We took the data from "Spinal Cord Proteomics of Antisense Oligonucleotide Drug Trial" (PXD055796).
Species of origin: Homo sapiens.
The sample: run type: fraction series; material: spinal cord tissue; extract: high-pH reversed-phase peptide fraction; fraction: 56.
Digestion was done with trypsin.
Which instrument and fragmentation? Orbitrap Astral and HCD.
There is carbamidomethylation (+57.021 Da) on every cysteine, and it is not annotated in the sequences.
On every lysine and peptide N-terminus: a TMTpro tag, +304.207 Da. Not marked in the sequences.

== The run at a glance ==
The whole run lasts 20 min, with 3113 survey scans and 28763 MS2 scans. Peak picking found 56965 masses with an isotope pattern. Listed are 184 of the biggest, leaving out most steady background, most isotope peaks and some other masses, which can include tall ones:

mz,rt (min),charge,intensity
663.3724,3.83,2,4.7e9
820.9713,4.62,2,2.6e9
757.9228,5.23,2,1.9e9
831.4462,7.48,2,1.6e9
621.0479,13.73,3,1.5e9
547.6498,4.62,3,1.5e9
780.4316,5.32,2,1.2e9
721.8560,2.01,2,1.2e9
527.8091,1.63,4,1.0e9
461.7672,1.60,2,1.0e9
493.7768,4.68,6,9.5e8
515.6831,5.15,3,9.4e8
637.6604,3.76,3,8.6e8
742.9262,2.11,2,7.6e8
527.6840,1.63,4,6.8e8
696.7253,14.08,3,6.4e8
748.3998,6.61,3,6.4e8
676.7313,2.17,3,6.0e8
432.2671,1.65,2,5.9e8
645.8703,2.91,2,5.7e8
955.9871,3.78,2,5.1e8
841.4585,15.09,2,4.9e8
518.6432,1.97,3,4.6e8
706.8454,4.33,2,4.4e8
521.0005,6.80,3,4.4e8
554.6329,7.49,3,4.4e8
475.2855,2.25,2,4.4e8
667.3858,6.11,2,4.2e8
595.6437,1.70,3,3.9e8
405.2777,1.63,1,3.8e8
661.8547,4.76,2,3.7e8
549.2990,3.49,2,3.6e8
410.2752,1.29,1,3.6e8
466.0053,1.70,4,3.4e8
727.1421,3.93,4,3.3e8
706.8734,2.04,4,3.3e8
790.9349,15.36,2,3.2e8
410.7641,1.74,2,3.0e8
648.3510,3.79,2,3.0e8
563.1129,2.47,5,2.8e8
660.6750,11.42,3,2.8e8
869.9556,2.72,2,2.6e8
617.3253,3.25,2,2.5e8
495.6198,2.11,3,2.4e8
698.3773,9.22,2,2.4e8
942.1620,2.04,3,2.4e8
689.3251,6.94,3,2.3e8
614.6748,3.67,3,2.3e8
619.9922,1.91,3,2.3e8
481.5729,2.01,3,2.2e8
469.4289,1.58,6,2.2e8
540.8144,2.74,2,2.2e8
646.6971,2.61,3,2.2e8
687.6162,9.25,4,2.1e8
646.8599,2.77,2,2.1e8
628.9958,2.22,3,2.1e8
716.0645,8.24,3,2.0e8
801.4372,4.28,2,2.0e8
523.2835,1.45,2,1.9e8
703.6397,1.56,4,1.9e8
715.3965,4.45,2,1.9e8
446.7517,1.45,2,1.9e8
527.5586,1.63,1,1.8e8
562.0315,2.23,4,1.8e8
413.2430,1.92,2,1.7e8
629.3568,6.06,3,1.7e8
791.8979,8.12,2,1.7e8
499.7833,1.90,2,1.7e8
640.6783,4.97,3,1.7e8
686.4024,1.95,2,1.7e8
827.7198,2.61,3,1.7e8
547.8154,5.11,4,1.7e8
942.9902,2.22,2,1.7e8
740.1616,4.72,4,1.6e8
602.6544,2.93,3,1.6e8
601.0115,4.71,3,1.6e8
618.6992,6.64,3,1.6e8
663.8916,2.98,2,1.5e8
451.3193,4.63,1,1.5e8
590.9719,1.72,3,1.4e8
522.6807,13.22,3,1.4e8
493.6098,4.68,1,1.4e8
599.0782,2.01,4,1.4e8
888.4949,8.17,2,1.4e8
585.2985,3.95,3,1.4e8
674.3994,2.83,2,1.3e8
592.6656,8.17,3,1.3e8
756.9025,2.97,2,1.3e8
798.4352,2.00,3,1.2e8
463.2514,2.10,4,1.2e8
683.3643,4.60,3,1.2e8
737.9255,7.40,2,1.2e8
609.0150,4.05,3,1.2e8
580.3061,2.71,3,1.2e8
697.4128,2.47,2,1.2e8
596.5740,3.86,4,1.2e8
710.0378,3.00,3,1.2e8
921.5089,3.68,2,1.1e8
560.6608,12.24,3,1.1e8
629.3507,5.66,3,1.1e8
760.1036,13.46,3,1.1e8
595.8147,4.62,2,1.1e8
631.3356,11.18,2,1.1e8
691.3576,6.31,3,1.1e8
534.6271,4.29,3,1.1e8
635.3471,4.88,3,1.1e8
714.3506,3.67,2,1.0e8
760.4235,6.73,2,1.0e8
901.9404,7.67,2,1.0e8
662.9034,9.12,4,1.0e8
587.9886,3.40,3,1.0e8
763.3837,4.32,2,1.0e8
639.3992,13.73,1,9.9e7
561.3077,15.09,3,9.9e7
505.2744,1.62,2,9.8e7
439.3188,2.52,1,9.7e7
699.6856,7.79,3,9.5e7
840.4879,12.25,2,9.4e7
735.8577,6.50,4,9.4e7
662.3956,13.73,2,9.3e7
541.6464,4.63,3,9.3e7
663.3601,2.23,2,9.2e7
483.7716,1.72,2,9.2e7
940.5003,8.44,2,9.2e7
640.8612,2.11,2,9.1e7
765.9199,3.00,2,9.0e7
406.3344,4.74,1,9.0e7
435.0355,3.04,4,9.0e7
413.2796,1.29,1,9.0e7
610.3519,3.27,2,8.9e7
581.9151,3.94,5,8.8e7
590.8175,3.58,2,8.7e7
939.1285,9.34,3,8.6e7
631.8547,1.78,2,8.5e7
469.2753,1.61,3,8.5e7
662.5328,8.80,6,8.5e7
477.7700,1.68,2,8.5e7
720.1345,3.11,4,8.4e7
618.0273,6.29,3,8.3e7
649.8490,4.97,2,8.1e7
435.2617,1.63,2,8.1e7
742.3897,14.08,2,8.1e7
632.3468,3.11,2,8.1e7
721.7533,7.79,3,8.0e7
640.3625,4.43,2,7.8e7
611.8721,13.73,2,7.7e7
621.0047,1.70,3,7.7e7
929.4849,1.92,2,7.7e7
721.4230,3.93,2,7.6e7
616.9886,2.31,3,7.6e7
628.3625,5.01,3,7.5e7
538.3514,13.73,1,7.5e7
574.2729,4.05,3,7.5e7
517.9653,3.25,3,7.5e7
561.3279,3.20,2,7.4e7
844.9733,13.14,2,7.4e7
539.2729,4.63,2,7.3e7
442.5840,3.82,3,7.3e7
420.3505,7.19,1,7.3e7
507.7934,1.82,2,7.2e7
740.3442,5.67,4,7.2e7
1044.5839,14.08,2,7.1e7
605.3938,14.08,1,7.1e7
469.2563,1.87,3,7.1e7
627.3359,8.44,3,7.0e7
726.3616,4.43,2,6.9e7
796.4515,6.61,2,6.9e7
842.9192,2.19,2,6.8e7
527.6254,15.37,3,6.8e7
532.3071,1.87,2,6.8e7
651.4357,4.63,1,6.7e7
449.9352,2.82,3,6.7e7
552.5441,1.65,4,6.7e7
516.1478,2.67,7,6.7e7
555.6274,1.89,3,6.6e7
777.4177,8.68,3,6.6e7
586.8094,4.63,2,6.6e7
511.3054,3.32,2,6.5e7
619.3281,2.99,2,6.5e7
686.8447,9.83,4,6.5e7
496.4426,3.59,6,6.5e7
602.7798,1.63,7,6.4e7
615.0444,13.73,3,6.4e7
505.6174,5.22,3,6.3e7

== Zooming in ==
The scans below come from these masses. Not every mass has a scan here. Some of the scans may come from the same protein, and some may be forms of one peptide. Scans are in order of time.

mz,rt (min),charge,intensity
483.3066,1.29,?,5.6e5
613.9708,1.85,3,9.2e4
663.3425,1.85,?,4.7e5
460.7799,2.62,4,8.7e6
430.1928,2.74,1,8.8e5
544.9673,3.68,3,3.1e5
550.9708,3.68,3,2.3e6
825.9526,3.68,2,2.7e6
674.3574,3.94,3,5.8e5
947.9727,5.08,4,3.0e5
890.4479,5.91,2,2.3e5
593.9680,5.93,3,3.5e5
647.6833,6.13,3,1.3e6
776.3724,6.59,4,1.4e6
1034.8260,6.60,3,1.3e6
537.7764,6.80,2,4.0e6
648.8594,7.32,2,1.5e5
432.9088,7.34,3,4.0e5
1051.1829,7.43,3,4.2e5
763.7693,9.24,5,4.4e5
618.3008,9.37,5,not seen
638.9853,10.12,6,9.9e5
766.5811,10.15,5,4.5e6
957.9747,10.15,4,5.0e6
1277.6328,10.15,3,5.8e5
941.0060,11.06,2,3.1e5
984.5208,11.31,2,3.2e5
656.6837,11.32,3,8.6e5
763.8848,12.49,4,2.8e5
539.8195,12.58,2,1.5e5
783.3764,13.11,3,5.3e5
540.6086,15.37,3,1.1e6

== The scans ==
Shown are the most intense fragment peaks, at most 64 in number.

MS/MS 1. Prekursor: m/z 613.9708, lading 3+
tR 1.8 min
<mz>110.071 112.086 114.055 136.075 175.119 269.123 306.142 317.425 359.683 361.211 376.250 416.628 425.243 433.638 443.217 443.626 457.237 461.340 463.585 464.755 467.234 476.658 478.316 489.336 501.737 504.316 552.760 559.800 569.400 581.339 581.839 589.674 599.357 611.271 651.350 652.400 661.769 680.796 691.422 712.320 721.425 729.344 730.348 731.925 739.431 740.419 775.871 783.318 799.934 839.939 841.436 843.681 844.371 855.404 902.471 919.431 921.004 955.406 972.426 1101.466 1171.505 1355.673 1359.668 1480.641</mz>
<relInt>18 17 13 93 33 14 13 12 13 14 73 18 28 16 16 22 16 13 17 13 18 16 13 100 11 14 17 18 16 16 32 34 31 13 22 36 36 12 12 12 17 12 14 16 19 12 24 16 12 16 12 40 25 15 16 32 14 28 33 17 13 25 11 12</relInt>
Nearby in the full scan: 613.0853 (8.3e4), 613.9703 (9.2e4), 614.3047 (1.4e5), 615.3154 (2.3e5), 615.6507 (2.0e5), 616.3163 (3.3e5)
Shortlist:
1. AIYSEQDTGQMHR (firm)
Source protein: Pyruvate carboxylase, mitochondrial (PC, P11498)
Peak labels:
110.071 → Imm-H
112.086 → Imm-R-NH3
136.075 → Imm-Y
175.119 → y1
306.142 → y5-NH3^2+
376.250 → b1
443.217 → y3
461.340 → a2
489.336 → b2
611.271 → y5-NH3
652.400 → b3
712.320 → y6-NH3
721.425 → b4-H2O
729.344 → y6
739.431 → b4
844.371 → y7
955.406 → y8-NH3
972.426 → y8
1101.466 → y9

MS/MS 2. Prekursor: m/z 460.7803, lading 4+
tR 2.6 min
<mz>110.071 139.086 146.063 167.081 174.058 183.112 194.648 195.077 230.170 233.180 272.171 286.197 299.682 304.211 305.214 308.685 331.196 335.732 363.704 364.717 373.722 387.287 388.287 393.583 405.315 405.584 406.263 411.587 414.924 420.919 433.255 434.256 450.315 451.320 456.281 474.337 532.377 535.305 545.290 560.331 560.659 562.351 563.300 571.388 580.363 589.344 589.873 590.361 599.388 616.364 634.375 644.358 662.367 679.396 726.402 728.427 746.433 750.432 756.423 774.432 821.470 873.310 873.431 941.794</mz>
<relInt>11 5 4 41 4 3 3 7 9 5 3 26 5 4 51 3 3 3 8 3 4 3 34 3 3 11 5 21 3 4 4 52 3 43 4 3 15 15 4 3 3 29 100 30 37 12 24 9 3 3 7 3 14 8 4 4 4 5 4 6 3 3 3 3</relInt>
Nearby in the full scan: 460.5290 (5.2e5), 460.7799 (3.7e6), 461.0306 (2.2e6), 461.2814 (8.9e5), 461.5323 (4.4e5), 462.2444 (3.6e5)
Shortlist:
1. EEVKS[Dehydrated]PEK (fair)
2. EEVKSPE[Dehydrated]K (speculative)
The peaks do not settle the modification site.
Source protein: Neurofilament heavy polypeptide (NEFH, P12036)
Peak labels for the leading candidate:
139.086 → S[Dehydrated]P-CO internal
167.081 → S[Dehydrated]P internal
305.214 → cleaved tag
364.717 → y4-H2O^2+
373.722 → y4^2+
393.583 → y5^3+
406.263 → a1
434.256 → b1
451.320 → y1
456.281 → precursor-H2O^4+
532.377 → VK internal
535.305 → a2
545.290 → b2-H2O
562.351 → y2-H2O
563.300 → b2
580.363 → y2
589.873 → y5^2+
634.375 → a3
644.358 → b3-H2O
662.367 → b3
728.427 → y4-H2O
746.433 → y4

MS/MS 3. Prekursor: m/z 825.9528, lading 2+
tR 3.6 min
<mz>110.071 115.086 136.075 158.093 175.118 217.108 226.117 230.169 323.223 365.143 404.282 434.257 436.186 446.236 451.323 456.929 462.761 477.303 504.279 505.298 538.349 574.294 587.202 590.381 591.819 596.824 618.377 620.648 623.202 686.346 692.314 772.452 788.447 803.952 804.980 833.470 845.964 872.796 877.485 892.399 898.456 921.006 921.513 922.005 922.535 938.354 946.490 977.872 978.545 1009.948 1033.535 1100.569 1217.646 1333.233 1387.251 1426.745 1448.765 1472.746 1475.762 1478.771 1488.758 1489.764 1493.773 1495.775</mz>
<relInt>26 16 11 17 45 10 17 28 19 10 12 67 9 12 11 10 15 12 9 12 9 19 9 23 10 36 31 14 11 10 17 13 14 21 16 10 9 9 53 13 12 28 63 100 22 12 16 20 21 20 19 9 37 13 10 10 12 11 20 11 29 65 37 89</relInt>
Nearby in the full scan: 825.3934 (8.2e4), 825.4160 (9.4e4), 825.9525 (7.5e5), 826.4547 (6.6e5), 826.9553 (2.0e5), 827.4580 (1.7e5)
Shortlist:
1. EALSTATVQAAER (firm)
Source protein: Intermembrane lipid transfer protein VPS13C (VPS13C, Q709C8)
Peak labels:
158.093 → y1-NH3
175.118 → y1
434.257 → b1
446.236 → y4
477.303 → a2
505.298 → b2
574.294 → y5
590.381 → a3
618.377 → b3
788.447 → b5-H2O
877.485 → b6
946.490 → y9
978.545 → b7
1033.535 → y10
1217.646 → y12

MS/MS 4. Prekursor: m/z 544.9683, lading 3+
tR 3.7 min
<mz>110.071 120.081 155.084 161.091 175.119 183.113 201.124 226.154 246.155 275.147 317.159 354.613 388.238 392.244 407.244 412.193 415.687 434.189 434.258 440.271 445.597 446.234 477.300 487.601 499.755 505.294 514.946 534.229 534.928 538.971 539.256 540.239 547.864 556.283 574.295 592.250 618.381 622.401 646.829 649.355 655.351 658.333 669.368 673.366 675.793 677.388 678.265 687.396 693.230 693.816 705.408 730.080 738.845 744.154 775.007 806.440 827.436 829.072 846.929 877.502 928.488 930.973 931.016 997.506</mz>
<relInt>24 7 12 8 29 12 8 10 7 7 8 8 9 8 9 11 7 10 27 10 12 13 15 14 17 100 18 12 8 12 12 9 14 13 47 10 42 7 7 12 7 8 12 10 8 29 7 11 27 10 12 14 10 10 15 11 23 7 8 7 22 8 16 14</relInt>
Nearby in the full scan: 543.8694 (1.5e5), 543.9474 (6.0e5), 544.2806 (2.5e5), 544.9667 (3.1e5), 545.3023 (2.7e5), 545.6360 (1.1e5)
Compared with scan 3, this peptide measures about 18.01 Da lighter. Shared peaks include scan 3's b1, b2, b3, b6, y1, y4 and y5. Shifted by that mass: scan 3's y9 to 928.488.
Shortlist:
1. EALSTAT[Dehydrated]VQAAER (fair)
Source protein: Intermembrane lipid transfer protein VPS13C (VPS13C, Q709C8), if the peptide is right
Peak labels:
175.119 → y1
183.113 → T[Dehydrated]V internal
201.124 → LS internal
434.258 → b1
446.234 → y4
477.300 → a2
499.755 → y10-NH3^2+
505.294 → b2
538.971 → precursor-H2O^3+
556.283 → y5-H2O
574.295 → y5
618.381 → b3
655.351 → y6-H2O
673.366 → y6
687.396 → b4-H2O
705.408 → b4
827.436 → y8
877.502 → b6
928.488 → y9
997.506 → y10-H2O

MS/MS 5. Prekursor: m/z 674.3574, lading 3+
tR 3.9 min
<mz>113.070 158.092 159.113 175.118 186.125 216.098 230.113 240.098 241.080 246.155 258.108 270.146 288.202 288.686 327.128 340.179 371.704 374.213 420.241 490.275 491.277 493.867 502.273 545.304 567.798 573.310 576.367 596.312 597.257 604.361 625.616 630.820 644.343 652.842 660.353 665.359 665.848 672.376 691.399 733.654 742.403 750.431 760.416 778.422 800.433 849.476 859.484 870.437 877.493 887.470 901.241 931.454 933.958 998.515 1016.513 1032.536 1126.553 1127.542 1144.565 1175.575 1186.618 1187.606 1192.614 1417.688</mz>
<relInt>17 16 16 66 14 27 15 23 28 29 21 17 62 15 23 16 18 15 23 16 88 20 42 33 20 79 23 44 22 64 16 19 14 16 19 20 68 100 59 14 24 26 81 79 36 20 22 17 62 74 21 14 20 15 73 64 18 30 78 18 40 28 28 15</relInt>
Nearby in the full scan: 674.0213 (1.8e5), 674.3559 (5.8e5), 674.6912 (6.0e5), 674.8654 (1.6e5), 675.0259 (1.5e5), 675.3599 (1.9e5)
Shortlist:
1. DALSSVQESQVAQQAR (firm)
Source protein: Apolipoprotein C-III (APOC3, P02656)
Peak labels:
158.092 → y1-NH3
175.118 → y1
216.098 → SQ internal
230.113 → QE-CO internal
240.098 → QE-H2O internal
246.155 → y2
258.108 → QE internal
374.213 → y3
420.241 → b1
491.277 → b2
502.273 → y4
573.310 → y5
576.367 → a3
604.361 → b3
672.376 → y6
691.399 → b4
750.431 → a5
760.416 → b5-H2O
778.422 → b5
800.433 → y7
859.484 → b6-H2O
870.437 → y8-NH3
877.493 → b6
887.470 → y8
1016.513 → y9
1126.553 → y10-H2O
1127.542 → y10-NH3
1144.565 → y10
1417.688 → y13

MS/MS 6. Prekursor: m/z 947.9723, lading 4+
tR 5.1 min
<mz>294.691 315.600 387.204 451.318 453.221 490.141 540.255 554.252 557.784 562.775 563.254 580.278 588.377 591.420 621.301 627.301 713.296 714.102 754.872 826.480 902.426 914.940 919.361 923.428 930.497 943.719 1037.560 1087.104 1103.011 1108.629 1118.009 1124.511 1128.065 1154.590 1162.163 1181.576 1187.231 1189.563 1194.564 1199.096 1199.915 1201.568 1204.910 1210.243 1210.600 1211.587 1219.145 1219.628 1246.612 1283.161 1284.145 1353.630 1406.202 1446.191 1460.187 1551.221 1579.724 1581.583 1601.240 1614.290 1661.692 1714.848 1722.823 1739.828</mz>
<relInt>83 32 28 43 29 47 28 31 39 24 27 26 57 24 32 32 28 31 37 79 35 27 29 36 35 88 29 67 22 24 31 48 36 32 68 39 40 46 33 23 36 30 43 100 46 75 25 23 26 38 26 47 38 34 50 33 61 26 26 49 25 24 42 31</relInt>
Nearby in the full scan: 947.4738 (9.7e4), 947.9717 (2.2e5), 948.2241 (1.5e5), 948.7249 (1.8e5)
Shortlist:
1. EESSGEGSGVEILANRPYTDGPGGSGQYTHK as its M+1 isotope (tentative)
Source protein: Membrane-associated phosphatidylinositol transfer protein 1 (PITPNM1, O00562), if the peptide is right
Peak labels:
294.691 → y2^2+
451.318 → y1
588.377 → y2
923.428 → b6
1037.560 → y6
1124.511 → b9
1189.563 → b20-H2O^2+
1283.161 → y21^2+
1460.187 → b27-NH3^2+

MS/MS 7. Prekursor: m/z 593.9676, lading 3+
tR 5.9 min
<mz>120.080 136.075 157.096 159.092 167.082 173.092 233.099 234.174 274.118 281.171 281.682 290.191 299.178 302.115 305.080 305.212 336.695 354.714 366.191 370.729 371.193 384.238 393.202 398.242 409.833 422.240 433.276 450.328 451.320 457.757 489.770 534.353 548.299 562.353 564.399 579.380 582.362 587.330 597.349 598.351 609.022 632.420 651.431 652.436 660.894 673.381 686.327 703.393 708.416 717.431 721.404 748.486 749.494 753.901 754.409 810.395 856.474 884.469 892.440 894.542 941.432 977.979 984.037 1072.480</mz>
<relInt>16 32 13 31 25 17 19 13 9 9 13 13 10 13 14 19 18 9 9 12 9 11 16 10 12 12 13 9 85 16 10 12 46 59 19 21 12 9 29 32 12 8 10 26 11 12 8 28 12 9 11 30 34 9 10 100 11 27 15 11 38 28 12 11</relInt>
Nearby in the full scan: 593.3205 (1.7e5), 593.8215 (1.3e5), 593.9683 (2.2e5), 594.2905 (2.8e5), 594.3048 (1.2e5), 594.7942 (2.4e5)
Shortlist:
1. QDFN[Deamidated]MMEQK (firm)
Source protein: Alpha-adducin (ADD1, P35611)
Peak labels:
120.080 → Imm-F
281.682 → y2-NH3^2+
290.191 → y2^2+
305.212 → cleaved tag
354.714 → y3^2+
433.276 → b1
451.320 → y1
548.299 → b2
562.353 → y2-NH3
579.380 → y2
708.416 → y3
810.395 → b4
941.432 → b5
1072.480 → b6

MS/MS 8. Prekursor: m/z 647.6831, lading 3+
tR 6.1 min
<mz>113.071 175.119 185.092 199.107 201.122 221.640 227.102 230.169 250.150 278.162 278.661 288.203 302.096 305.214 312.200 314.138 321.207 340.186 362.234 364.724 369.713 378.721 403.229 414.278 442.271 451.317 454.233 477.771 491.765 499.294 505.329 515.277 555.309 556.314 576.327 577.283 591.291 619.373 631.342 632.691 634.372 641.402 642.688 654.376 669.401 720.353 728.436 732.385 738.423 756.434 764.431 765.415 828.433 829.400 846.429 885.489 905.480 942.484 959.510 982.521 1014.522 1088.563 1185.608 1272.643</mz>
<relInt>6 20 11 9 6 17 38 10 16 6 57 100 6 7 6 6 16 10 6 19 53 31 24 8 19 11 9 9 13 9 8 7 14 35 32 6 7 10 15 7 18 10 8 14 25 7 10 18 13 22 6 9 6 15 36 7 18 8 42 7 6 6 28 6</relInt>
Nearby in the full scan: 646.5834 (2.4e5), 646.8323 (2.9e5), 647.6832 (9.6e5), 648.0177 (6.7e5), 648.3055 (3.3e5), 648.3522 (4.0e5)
Shortlist:
1. HGGLSPEINTLDDIR (firm)
Source protein: Protein phosphatase 3 catalytic subunit alpha (PPP3CA, Q08209)
Peak labels:
175.119 → y1
185.092 → SP internal
199.107 → PE-CO internal
201.122 → LS internal
221.640 → b1^2+
227.102 → PE internal
250.150 → b2^2+
278.661 → b3^2+
288.203 → y2
305.214 → cleaved tag
340.186 → PEI internal
369.713 → b5-H2O^2+
378.721 → b5^2+
403.229 → y3
414.278 → a1
442.271 → b1
491.765 → b7^2+
499.294 → b2
556.314 → b3
631.342 → y5
641.402 → a4
669.401 → b4
728.436 → a5
732.385 → y6
738.423 → b5-H2O
756.434 → b5
829.400 → y7-NH3
846.429 → y7
942.484 → y8-NH3
959.510 → y8
982.521 → b7
1088.563 → y9
1185.608 → y10
1272.643 → y11

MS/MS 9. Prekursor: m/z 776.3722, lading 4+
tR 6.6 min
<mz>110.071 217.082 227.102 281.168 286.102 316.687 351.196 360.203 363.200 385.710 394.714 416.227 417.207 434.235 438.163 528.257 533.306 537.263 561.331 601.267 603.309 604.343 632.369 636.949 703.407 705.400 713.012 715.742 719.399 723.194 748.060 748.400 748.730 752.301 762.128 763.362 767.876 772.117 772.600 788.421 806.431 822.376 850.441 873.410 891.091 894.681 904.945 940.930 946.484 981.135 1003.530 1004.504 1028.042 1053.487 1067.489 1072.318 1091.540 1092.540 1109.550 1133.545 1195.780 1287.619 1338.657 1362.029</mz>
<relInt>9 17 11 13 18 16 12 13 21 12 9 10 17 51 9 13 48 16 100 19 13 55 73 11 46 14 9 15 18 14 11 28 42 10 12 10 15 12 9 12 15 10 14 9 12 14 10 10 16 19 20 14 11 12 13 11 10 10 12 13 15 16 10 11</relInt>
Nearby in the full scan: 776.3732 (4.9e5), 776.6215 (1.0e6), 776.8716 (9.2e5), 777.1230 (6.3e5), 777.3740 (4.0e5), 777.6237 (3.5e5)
Shortlist:
1. GAGAASSTDSLDTLSNGPEGCM[Oxidation]VAVATSR (good)
Source protein: Neurofilament heavy polypeptide (NEFH, P12036)
Peak labels:
217.082 → TD internal
227.102 → PE internal
363.200 → y3
416.227 → y4-H2O
417.207 → y4-NH3
434.235 → y4
533.306 → y5
561.331 → b4
604.343 → y6
632.369 → b5
703.407 → y7
719.399 → b6
772.117 → precursor-NH3^4+
788.421 → b7-H2O
806.431 → b7
850.441 → y8
940.930 → y18^2+
1004.504 → b9-H2O
1067.489 → y10
1091.540 → b10-H2O
1092.540 → b10-H2O isotope
1109.550 → b10

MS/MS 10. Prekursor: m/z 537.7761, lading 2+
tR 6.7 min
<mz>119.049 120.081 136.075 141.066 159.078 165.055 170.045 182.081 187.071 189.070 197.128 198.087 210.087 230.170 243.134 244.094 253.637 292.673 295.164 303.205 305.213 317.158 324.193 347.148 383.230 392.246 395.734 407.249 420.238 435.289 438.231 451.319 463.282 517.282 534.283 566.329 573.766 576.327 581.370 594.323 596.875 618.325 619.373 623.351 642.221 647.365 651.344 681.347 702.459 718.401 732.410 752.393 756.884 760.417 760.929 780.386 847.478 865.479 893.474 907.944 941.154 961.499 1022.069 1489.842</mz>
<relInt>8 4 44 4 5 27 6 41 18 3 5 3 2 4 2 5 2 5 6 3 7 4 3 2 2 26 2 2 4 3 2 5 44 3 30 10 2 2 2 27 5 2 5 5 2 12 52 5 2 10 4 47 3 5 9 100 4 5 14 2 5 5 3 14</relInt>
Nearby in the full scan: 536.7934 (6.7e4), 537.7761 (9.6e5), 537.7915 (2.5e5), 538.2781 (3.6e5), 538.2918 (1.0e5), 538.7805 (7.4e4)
Shortlist:
1. SAMGELY (firm)
Source protein: Neurofilament heavy polypeptide (NEFH, P12036)
Peak labels:
136.075 → Imm-Y
159.078 → GE-CO internal
182.081 → y1
187.071 → GE internal
189.070 → MG internal
243.134 → EL internal
295.164 → y2
305.213 → cleaved tag
392.246 → b1
435.289 → a2
463.282 → b2
566.329 → a3
594.323 → b3
623.351 → a4
651.344 → b4
752.393 → a5
780.386 → b5
865.479 → a6
893.474 → b6

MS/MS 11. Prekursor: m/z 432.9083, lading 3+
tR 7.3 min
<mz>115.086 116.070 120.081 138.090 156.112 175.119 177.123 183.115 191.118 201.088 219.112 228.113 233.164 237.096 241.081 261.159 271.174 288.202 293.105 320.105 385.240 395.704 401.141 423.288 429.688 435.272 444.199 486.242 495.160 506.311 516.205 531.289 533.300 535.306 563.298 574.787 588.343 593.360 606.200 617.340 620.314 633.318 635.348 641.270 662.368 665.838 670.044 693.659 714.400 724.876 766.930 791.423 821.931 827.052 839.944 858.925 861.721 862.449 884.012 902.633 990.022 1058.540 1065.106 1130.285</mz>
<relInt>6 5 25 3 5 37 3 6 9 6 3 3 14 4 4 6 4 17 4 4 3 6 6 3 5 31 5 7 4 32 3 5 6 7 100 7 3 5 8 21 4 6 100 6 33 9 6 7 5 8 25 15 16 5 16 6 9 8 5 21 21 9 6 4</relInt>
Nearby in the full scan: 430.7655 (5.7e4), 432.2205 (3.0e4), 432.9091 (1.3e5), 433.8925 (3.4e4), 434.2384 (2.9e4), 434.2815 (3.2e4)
Shortlist:
1. EEVEAFLR (firm)
Source protein: Carnosine synthase 1 (CARNS1, A5YM72)
Peak labels:
120.081 → Imm-F
175.119 → y1
191.118 → AF-CO internal
201.088 → EA internal
219.112 → AF internal
233.164 → FL-CO internal
261.159 → FL internal
271.174 → y2-NH3
288.202 → y2
435.272 → y3
506.311 → y4
535.306 → a2
563.298 → b2
617.340 → y5-H2O
635.348 → y5
662.368 → b3
791.423 → b4
862.449 → b5

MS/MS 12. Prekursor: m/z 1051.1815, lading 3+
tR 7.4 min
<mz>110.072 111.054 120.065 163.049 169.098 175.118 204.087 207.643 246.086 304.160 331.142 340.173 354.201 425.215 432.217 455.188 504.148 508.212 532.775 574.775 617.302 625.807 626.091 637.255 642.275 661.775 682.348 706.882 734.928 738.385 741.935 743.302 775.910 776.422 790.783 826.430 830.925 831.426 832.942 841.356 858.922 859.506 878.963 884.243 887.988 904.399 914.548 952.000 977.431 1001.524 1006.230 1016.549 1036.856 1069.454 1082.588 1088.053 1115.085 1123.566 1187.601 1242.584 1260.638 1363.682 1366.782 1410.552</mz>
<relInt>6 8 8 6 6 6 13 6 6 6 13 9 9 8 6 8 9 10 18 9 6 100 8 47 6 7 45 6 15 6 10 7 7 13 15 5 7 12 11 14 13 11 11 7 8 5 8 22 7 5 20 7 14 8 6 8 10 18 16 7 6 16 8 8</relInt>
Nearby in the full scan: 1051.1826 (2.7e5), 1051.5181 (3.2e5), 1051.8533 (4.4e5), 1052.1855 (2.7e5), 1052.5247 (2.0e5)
Shortlist:
1. HHQEEVGELLGQIQGSGAAQAQMQAET (good)
Source protein: Neurofilament heavy polypeptide (NEFH, P12036)
Peak labels:
110.072 → Imm-H
120.065 → y1
331.142 → AQM internal
354.201 → b3^2+
532.775 → b6^2+
617.302 → b8-NH3^2+
625.807 → b8^2+
682.348 → b9^2+
831.426 → b12^2+
878.963 → b13-H2O^2+
952.000 → b14^2+
977.431 → y9
1088.053 → b18^2+
1123.566 → b19^2+
1187.601 → b20^2+
1363.682 → b9

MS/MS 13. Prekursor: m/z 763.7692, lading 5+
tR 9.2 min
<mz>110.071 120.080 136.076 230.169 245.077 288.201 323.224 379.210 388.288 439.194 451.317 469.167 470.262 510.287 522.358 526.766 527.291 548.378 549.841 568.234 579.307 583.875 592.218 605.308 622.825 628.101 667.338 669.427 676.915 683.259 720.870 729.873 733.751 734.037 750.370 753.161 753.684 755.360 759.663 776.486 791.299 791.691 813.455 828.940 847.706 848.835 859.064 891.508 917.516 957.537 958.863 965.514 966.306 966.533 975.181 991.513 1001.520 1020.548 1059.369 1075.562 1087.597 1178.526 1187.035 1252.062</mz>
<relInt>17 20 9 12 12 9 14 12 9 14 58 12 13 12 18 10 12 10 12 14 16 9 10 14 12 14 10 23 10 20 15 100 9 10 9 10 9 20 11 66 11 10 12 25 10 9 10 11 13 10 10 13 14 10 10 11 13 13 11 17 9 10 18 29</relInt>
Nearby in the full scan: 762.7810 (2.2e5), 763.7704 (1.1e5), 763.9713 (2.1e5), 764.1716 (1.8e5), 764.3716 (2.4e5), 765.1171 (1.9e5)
Shortlist:
1. HSVEVTNCFSVPHNESEDEVAVDMEFAK (tentative)
Source protein: Eukaryotic translation initiation factor 3 subunit F (EIF3F, O00303), if the peptide is right
Peak labels:
110.071 → Imm-H
120.080 → Imm-F
379.210 → b4^2+
451.317 → y1
470.262 → b6-H2O^2+
522.358 → y2
527.291 → b7-H2O^2+
669.427 → y3
791.691 → b18^3+
957.537 → b6
1178.526 → b18-NH3^2+
1187.035 → b18^2+

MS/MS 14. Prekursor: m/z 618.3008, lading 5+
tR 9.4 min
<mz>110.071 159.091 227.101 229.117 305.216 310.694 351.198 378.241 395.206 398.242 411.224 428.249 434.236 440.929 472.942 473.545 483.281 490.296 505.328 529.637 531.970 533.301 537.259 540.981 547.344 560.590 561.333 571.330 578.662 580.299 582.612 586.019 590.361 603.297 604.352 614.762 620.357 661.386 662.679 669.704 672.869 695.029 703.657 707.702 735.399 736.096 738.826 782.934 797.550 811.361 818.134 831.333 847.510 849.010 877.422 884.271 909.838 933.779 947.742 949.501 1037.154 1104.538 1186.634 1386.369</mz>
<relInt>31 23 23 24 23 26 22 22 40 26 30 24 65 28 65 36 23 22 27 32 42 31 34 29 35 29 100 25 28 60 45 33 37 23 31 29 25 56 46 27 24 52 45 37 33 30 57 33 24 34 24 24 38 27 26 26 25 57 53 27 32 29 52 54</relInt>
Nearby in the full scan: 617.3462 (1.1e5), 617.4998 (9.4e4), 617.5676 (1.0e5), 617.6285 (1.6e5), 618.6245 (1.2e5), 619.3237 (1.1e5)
Shortlist:
1. GAGAASSTDSLDTLSNGPEGCMVAVATSR as its M+1 isotope (tentative)
Source protein: Neurofilament heavy polypeptide (NEFH, P12036), if the peptide is right
Peak labels:
305.216 → cleaved tag
434.236 → y4
490.296 → b3
533.301 → y5
561.333 → b4

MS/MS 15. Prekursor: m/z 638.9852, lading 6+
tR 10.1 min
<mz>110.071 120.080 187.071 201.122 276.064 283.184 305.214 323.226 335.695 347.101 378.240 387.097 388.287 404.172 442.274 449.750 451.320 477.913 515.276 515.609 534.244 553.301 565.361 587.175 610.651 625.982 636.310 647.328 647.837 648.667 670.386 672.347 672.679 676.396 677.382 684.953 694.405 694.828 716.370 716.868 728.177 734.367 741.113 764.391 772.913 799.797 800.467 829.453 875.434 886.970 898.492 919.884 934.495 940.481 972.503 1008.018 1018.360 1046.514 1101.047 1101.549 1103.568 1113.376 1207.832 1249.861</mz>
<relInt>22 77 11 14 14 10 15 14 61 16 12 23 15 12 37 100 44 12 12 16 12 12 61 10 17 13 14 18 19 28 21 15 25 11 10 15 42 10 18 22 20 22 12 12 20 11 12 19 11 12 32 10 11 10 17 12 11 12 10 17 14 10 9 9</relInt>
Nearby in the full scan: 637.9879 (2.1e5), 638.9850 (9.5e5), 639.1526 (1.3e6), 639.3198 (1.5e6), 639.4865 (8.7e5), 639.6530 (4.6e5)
Shortlist:
1. HIDIDPNNAHILDGNAADLQAECDAFENK (firm)
Source protein: Glucosamine-6-phosphate deaminase 2 (GNPDA2, Q8TDQ7)
Peak labels:
110.071 → Imm-H
120.080 → Imm-F
187.071 → AD internal
276.064 → CD internal
283.184 → y2^2+
305.214 → cleaved tag
335.695 → b3^2+
347.101 → CDA internal
442.274 → b1
449.750 → b5^2+
451.320 → y1
477.913 → b10^3+
515.609 → b11^3+
534.244 → PNNAH internal
553.301 → b12^3+
565.361 → y2
610.651 → b14^3+
647.328 → PNNAHI internal
647.837 → b9^2+
648.667 → b15^3+
670.386 → b3
672.347 → b16^3+
672.679 → b16^3+ isotope
676.396 → y3-H2O
677.382 → y3-NH3
694.405 → y3
716.370 → b10^2+
716.868 → b10^2+ isotope
734.367 → b18^3+
764.391 → b11-NH3^2+
772.913 → b11^2+
829.453 → b12^2+
886.970 → b13^2+
898.492 → b5
972.503 → b15^2+
1008.018 → b16^2+
1101.047 → b18^2+
1101.549 → b18^2+ isotope

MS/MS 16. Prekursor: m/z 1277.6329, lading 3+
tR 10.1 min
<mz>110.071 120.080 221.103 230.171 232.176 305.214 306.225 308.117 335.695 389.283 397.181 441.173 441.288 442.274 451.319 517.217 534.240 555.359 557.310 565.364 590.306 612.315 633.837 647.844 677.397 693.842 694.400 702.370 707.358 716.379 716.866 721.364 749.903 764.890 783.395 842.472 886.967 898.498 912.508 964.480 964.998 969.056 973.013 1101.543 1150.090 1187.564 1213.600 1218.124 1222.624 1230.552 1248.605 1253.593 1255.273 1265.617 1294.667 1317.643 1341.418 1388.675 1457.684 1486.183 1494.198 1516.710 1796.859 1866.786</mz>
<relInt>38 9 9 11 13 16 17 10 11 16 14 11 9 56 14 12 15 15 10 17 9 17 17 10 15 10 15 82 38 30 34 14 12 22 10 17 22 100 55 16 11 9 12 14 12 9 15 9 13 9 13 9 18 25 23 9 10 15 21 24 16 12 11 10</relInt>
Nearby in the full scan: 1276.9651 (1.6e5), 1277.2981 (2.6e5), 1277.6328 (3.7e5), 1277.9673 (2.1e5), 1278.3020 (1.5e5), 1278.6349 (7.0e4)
Shortlist:
1. HIDIDPNNAHILDGNAADLQAECDAFENK as its M+2 isotope (fair)
2. HIDIDPNNAHILDGN[Deamidated]AADLQAECDAFENK as its M+1 isotope (speculative)
The extra dalton could be deamidation or an isotope peak.
Source protein: Glucosamine-6-phosphate deaminase 2 (GNPDA2, Q8TDQ7)
Peak labels for the leading candidate:
110.071 → Imm-H
120.080 → Imm-F
305.214 → cleaved tag
335.695 → b3^2+
397.181 → PNNA internal
441.173 → DPNN internal
442.274 → b1
451.319 → y1
534.240 → PNNAH internal
555.359 → b2
565.364 → y2
612.315 → b8^2+
647.844 → b9^2+
694.400 → y3
707.358 → b10-H2O^2+
716.379 → b10^2+
886.967 → b13^2+
898.498 → b5
912.508 → y5
1187.564 → y7
1248.605 → b21-NH3^2+
1294.667 → b9
1457.684 → y24-NH3^2+
1486.183 → b25-NH3^2+
1796.859 → y13-H2O

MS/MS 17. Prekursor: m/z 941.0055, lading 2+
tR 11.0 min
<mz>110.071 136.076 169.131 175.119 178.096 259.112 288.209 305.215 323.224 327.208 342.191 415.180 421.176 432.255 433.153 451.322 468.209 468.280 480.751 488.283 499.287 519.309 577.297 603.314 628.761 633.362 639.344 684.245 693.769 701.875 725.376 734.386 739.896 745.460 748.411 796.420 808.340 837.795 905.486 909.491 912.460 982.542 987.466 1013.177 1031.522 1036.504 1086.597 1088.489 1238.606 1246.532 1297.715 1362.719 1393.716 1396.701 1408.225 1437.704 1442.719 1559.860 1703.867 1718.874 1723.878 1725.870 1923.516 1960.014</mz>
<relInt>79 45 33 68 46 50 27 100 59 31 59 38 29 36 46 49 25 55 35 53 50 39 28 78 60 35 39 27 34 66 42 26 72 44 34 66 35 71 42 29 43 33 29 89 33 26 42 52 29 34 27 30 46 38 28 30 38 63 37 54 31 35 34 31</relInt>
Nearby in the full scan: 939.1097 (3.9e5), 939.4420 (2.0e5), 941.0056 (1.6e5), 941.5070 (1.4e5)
Shortlist:
1. YQEAIQQLDAELR (firm)
Source protein: Neurofilament heavy polypeptide (NEFH, P12036)
Peak labels:
136.076 → Imm-Y
175.119 → y1
305.215 → cleaved tag
468.280 → b1
488.283 → y4
603.314 → y5
725.376 → b3
796.420 → b4
909.491 → b5
1393.716 → b9
1396.701 → y12-NH3

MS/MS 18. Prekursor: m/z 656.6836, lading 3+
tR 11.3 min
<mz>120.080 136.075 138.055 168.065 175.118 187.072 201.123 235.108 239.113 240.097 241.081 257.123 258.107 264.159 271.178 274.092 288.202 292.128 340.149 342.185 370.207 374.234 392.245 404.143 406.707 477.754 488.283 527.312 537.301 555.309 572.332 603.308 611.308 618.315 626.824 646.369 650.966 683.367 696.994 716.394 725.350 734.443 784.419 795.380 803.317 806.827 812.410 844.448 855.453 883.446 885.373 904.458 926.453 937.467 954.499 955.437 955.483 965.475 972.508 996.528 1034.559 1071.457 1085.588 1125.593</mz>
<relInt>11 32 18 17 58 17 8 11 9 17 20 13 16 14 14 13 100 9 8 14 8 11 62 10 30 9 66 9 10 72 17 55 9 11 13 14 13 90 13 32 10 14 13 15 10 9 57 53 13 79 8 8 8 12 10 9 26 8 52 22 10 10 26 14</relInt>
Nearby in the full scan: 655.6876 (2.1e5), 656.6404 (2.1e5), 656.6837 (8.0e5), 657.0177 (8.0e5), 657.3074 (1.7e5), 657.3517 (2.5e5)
Compared with scan 17, this peptide measures about 87.03 Da heavier. Shared peaks include scan 17's y1, y4 and y5. Moved by the same mass: that scan's b1 to 555.309 (b2 here), b3 to 812.410 (b4 here), b4 to 883.446 (b5 here), b5 to 996.528 (b6 here).
Shortlist:
1. SYQEAIQQLDAELR (firm)
Source protein: Neurofilament heavy polypeptide (NEFH, P12036)
Peak labels:
136.075 → Imm-Y
175.118 → y1
187.072 → DA internal
240.097 → QE-H2O internal
257.123 → QQ internal
258.107 → QE internal
271.178 → y2-NH3
288.202 → y2
292.128 → YQ internal
370.207 → IQQ internal
392.245 → b1
477.754 → y8-H2O^2+
488.283 → y4
527.312 → a2
537.301 → b2-H2O
555.309 → b2
603.308 → y5
683.367 → b3
716.394 → y6
795.380 → b4-NH3
812.410 → b4
844.448 → y7
855.453 → a5
883.446 → b5
954.499 → y8-H2O
955.483 → y8-NH3
972.508 → y8
996.528 → b6
1085.588 → y9

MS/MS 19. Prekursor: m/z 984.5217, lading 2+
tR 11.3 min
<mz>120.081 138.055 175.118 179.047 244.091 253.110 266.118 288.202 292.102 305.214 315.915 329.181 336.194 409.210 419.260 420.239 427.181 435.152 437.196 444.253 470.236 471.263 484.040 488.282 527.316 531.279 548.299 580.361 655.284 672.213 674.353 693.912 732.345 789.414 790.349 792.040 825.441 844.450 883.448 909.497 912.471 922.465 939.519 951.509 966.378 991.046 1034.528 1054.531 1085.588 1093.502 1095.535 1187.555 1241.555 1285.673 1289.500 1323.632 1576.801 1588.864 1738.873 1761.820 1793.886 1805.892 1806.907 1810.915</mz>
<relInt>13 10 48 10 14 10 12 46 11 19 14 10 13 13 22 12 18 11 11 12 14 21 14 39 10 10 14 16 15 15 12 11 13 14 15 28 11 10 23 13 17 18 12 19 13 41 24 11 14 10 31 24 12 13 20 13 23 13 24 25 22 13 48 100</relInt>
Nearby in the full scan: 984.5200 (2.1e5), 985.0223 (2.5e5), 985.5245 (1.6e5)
Same neutral mass as scan 18, at another charge and at about the same time. Shared peaks include scan 18's b5, y1, y2, y4, y7 and y9.
Shortlist:
1. SYQEAIQQLDAELR (firm)
Source protein: Neurofilament heavy polypeptide (NEFH, P12036)
Peak labels:
175.118 → y1
288.202 → y2
305.214 → cleaved tag
488.282 → y4
527.316 → a2
844.450 → y7
883.448 → b5
1085.588 → y9
1285.673 → y11
1576.801 → y13

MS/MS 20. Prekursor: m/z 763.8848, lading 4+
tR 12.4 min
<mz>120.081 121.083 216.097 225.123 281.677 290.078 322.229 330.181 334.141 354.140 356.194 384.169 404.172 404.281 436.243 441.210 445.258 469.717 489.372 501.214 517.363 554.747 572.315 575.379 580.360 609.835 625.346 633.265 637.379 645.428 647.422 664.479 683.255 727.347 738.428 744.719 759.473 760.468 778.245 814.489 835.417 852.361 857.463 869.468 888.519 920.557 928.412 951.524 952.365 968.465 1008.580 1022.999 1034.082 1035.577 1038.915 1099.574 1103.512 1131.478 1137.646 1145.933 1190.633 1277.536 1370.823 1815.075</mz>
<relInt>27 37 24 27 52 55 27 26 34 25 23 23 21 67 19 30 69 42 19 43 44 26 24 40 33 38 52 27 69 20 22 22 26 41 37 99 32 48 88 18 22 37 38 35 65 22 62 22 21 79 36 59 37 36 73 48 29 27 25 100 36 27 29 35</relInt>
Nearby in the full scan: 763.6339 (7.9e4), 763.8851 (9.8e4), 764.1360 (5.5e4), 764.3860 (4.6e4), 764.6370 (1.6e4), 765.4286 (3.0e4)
Shortlist: no confident match

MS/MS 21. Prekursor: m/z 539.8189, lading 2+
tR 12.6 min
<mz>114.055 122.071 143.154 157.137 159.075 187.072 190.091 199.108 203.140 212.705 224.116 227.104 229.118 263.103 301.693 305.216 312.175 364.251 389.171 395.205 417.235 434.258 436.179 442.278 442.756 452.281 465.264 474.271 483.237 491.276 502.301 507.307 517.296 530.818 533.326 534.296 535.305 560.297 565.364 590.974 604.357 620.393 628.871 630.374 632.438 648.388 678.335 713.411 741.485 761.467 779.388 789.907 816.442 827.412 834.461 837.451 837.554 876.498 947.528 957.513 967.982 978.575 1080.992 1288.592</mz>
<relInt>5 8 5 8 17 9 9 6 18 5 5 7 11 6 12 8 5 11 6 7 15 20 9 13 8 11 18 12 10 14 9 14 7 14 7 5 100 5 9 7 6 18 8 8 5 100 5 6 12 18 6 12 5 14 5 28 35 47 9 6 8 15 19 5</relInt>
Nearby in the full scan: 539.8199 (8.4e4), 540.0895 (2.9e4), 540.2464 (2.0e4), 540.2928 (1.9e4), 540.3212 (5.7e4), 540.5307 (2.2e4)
Shortlist:
1. ETLLDAI (firm)
Source protein: Collagen alpha-1(XIV) chain (COL14A1, Q05707)
Peak labels:
159.075 → DA-CO internal
187.072 → DA internal
203.140 → y2
229.118 → LD internal
305.216 → cleaved tag
434.258 → b1
507.307 → a2
517.296 → b2-H2O
530.818 → precursor-H2O^2+
535.305 → b2
620.393 → a3
630.374 → b3-H2O
648.388 → b3
761.467 → b4
876.498 → b5
947.528 → b6

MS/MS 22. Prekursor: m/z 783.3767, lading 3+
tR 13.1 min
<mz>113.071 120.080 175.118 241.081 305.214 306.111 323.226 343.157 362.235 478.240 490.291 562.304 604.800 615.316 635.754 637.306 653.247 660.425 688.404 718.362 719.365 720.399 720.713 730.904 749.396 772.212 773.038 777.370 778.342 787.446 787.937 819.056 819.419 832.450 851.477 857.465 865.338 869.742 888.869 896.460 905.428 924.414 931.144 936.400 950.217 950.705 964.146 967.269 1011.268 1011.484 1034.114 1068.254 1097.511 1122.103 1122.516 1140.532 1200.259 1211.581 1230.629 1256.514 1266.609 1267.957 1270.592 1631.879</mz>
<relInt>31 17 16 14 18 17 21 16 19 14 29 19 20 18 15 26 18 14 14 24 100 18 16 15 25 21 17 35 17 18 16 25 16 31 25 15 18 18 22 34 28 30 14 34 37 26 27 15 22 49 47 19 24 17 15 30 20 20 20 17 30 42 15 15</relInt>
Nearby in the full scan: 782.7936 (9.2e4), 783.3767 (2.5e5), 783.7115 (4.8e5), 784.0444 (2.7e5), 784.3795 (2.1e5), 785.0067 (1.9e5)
Shortlist:
1. GQNDLM[Oxidation]GTAEDFADQFLR (firm)
Source protein: Surfeit locus protein 4 (SURF4, O15260)
Peak labels:
120.080 → Imm-F
175.118 → y1
305.214 → cleaved tag
306.111 → M[Oxidation]GT internal
362.235 → b1
490.291 → b2
719.365 → b4
749.396 → y6
777.370 → precursor-H2O^3+
832.450 → b5
896.460 → y7
1011.484 → y8
1122.516 → y9-H2O
1140.532 → y9
1211.581 → y10

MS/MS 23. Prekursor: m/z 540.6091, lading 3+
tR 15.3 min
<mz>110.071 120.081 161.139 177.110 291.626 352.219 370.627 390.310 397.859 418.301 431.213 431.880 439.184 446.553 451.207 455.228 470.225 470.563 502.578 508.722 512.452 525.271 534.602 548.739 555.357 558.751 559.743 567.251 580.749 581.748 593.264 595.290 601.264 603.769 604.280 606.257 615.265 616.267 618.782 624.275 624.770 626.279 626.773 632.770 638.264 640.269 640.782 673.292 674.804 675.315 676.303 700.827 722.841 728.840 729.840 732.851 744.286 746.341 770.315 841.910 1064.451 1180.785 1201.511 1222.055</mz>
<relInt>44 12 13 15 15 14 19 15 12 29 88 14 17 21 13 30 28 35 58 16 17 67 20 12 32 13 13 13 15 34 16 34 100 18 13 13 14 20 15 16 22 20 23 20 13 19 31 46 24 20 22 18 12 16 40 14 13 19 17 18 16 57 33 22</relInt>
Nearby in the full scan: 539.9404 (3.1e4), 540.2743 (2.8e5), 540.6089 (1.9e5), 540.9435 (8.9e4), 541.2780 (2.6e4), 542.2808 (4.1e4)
Shortlist: not identified

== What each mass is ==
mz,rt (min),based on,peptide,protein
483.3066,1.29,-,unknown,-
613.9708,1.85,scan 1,AIYSEQDTGQMHR,PC
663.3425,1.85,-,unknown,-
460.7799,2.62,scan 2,EEVKS[Dehydrated]PEK (site uncertain),NEFH
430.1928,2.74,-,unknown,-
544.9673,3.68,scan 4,EALSTAT[Dehydrated]VQAAER (uncertain),"VPS13C, if the peptide is right"
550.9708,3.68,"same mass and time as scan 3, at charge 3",EALSTATVQAAER,VPS13C
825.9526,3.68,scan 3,EALSTATVQAAER,VPS13C
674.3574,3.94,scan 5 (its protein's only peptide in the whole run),DALSSVQESQVAQQAR,APOC3 (rests on one peptide)
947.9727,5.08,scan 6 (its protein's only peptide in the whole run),EESSGEGSGVEILANRPYTDGPGGSGQYTHK as its M+1 isotope (uncertain),"PITPNM1, if the peptide is right (rests on one peptide)"
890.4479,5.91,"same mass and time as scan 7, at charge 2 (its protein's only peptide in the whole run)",QDFN[Deamidated]MMEQK,ADD1 (rests on one peptide)
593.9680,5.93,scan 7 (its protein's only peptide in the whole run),QDFN[Deamidated]MMEQK,ADD1 (rests on one peptide)
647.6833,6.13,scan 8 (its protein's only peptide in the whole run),HGGLSPEINTLDDIR,PPP3CA (rests on one peptide)
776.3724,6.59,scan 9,GAGAASSTDSLDTLSNGPEGCM[Oxidation]VAVATSR,NEFH
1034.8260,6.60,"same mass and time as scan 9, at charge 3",GAGAASSTDSLDTLSNGPEGCM[Oxidation]VAVATSR,NEFH
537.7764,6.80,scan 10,SAMGELY,NEFH
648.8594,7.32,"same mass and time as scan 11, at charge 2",EEVEAFLR,CARNS1
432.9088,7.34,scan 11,EEVEAFLR,CARNS1
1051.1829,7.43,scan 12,HHQEEVGELLGQIQGSGAAQAQMQAET,NEFH
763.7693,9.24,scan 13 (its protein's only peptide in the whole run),HSVEVTNCFSVPHNESEDEVAVDMEFAK (uncertain),"EIF3F, if the peptide is right (rests on one peptide)"
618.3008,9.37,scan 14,GAGAASSTDSLDTLSNGPEGCMVAVATSR as its M+1 isotope (uncertain),"NEFH, if the peptide is right"
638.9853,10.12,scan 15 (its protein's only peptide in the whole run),HIDIDPNNAHILDGNAADLQAECDAFENK,GNPDA2 (rests on one peptide)
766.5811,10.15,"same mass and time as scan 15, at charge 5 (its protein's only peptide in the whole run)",HIDIDPNNAHILDGNAADLQAECDAFENK,GNPDA2 (rests on one peptide)
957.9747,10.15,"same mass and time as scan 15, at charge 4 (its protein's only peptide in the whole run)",HIDIDPNNAHILDGNAADLQAECDAFENK,GNPDA2 (rests on one peptide)
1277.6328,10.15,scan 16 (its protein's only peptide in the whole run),HIDIDPNNAHILDGNAADLQAECDAFENK as its M+2 isotope (uncertain),GNPDA2 (rests on one peptide)
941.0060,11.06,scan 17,YQEAIQQLDAELR,NEFH
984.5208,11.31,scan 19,SYQEAIQQLDAELR,NEFH
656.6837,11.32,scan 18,SYQEAIQQLDAELR,NEFH
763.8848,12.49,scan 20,unknown,-
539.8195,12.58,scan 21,ETLLDAI,COL14A1
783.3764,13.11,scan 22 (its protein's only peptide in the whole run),GQNDLM[Oxidation]GTAEDFADQFLR,SURF4 (rests on one peptide)
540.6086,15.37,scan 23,unknown,-

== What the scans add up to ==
- Scans 2, 9, 10, 12, 17, 18 and 19: 6 peptides of Neurofilament heavy polypeptide (NEFH, P12036). These scans cover residues 67-95, 140-146, 233-259, 359-372 and 791-798 of its 1020 residues. Scan 14 may belong here too.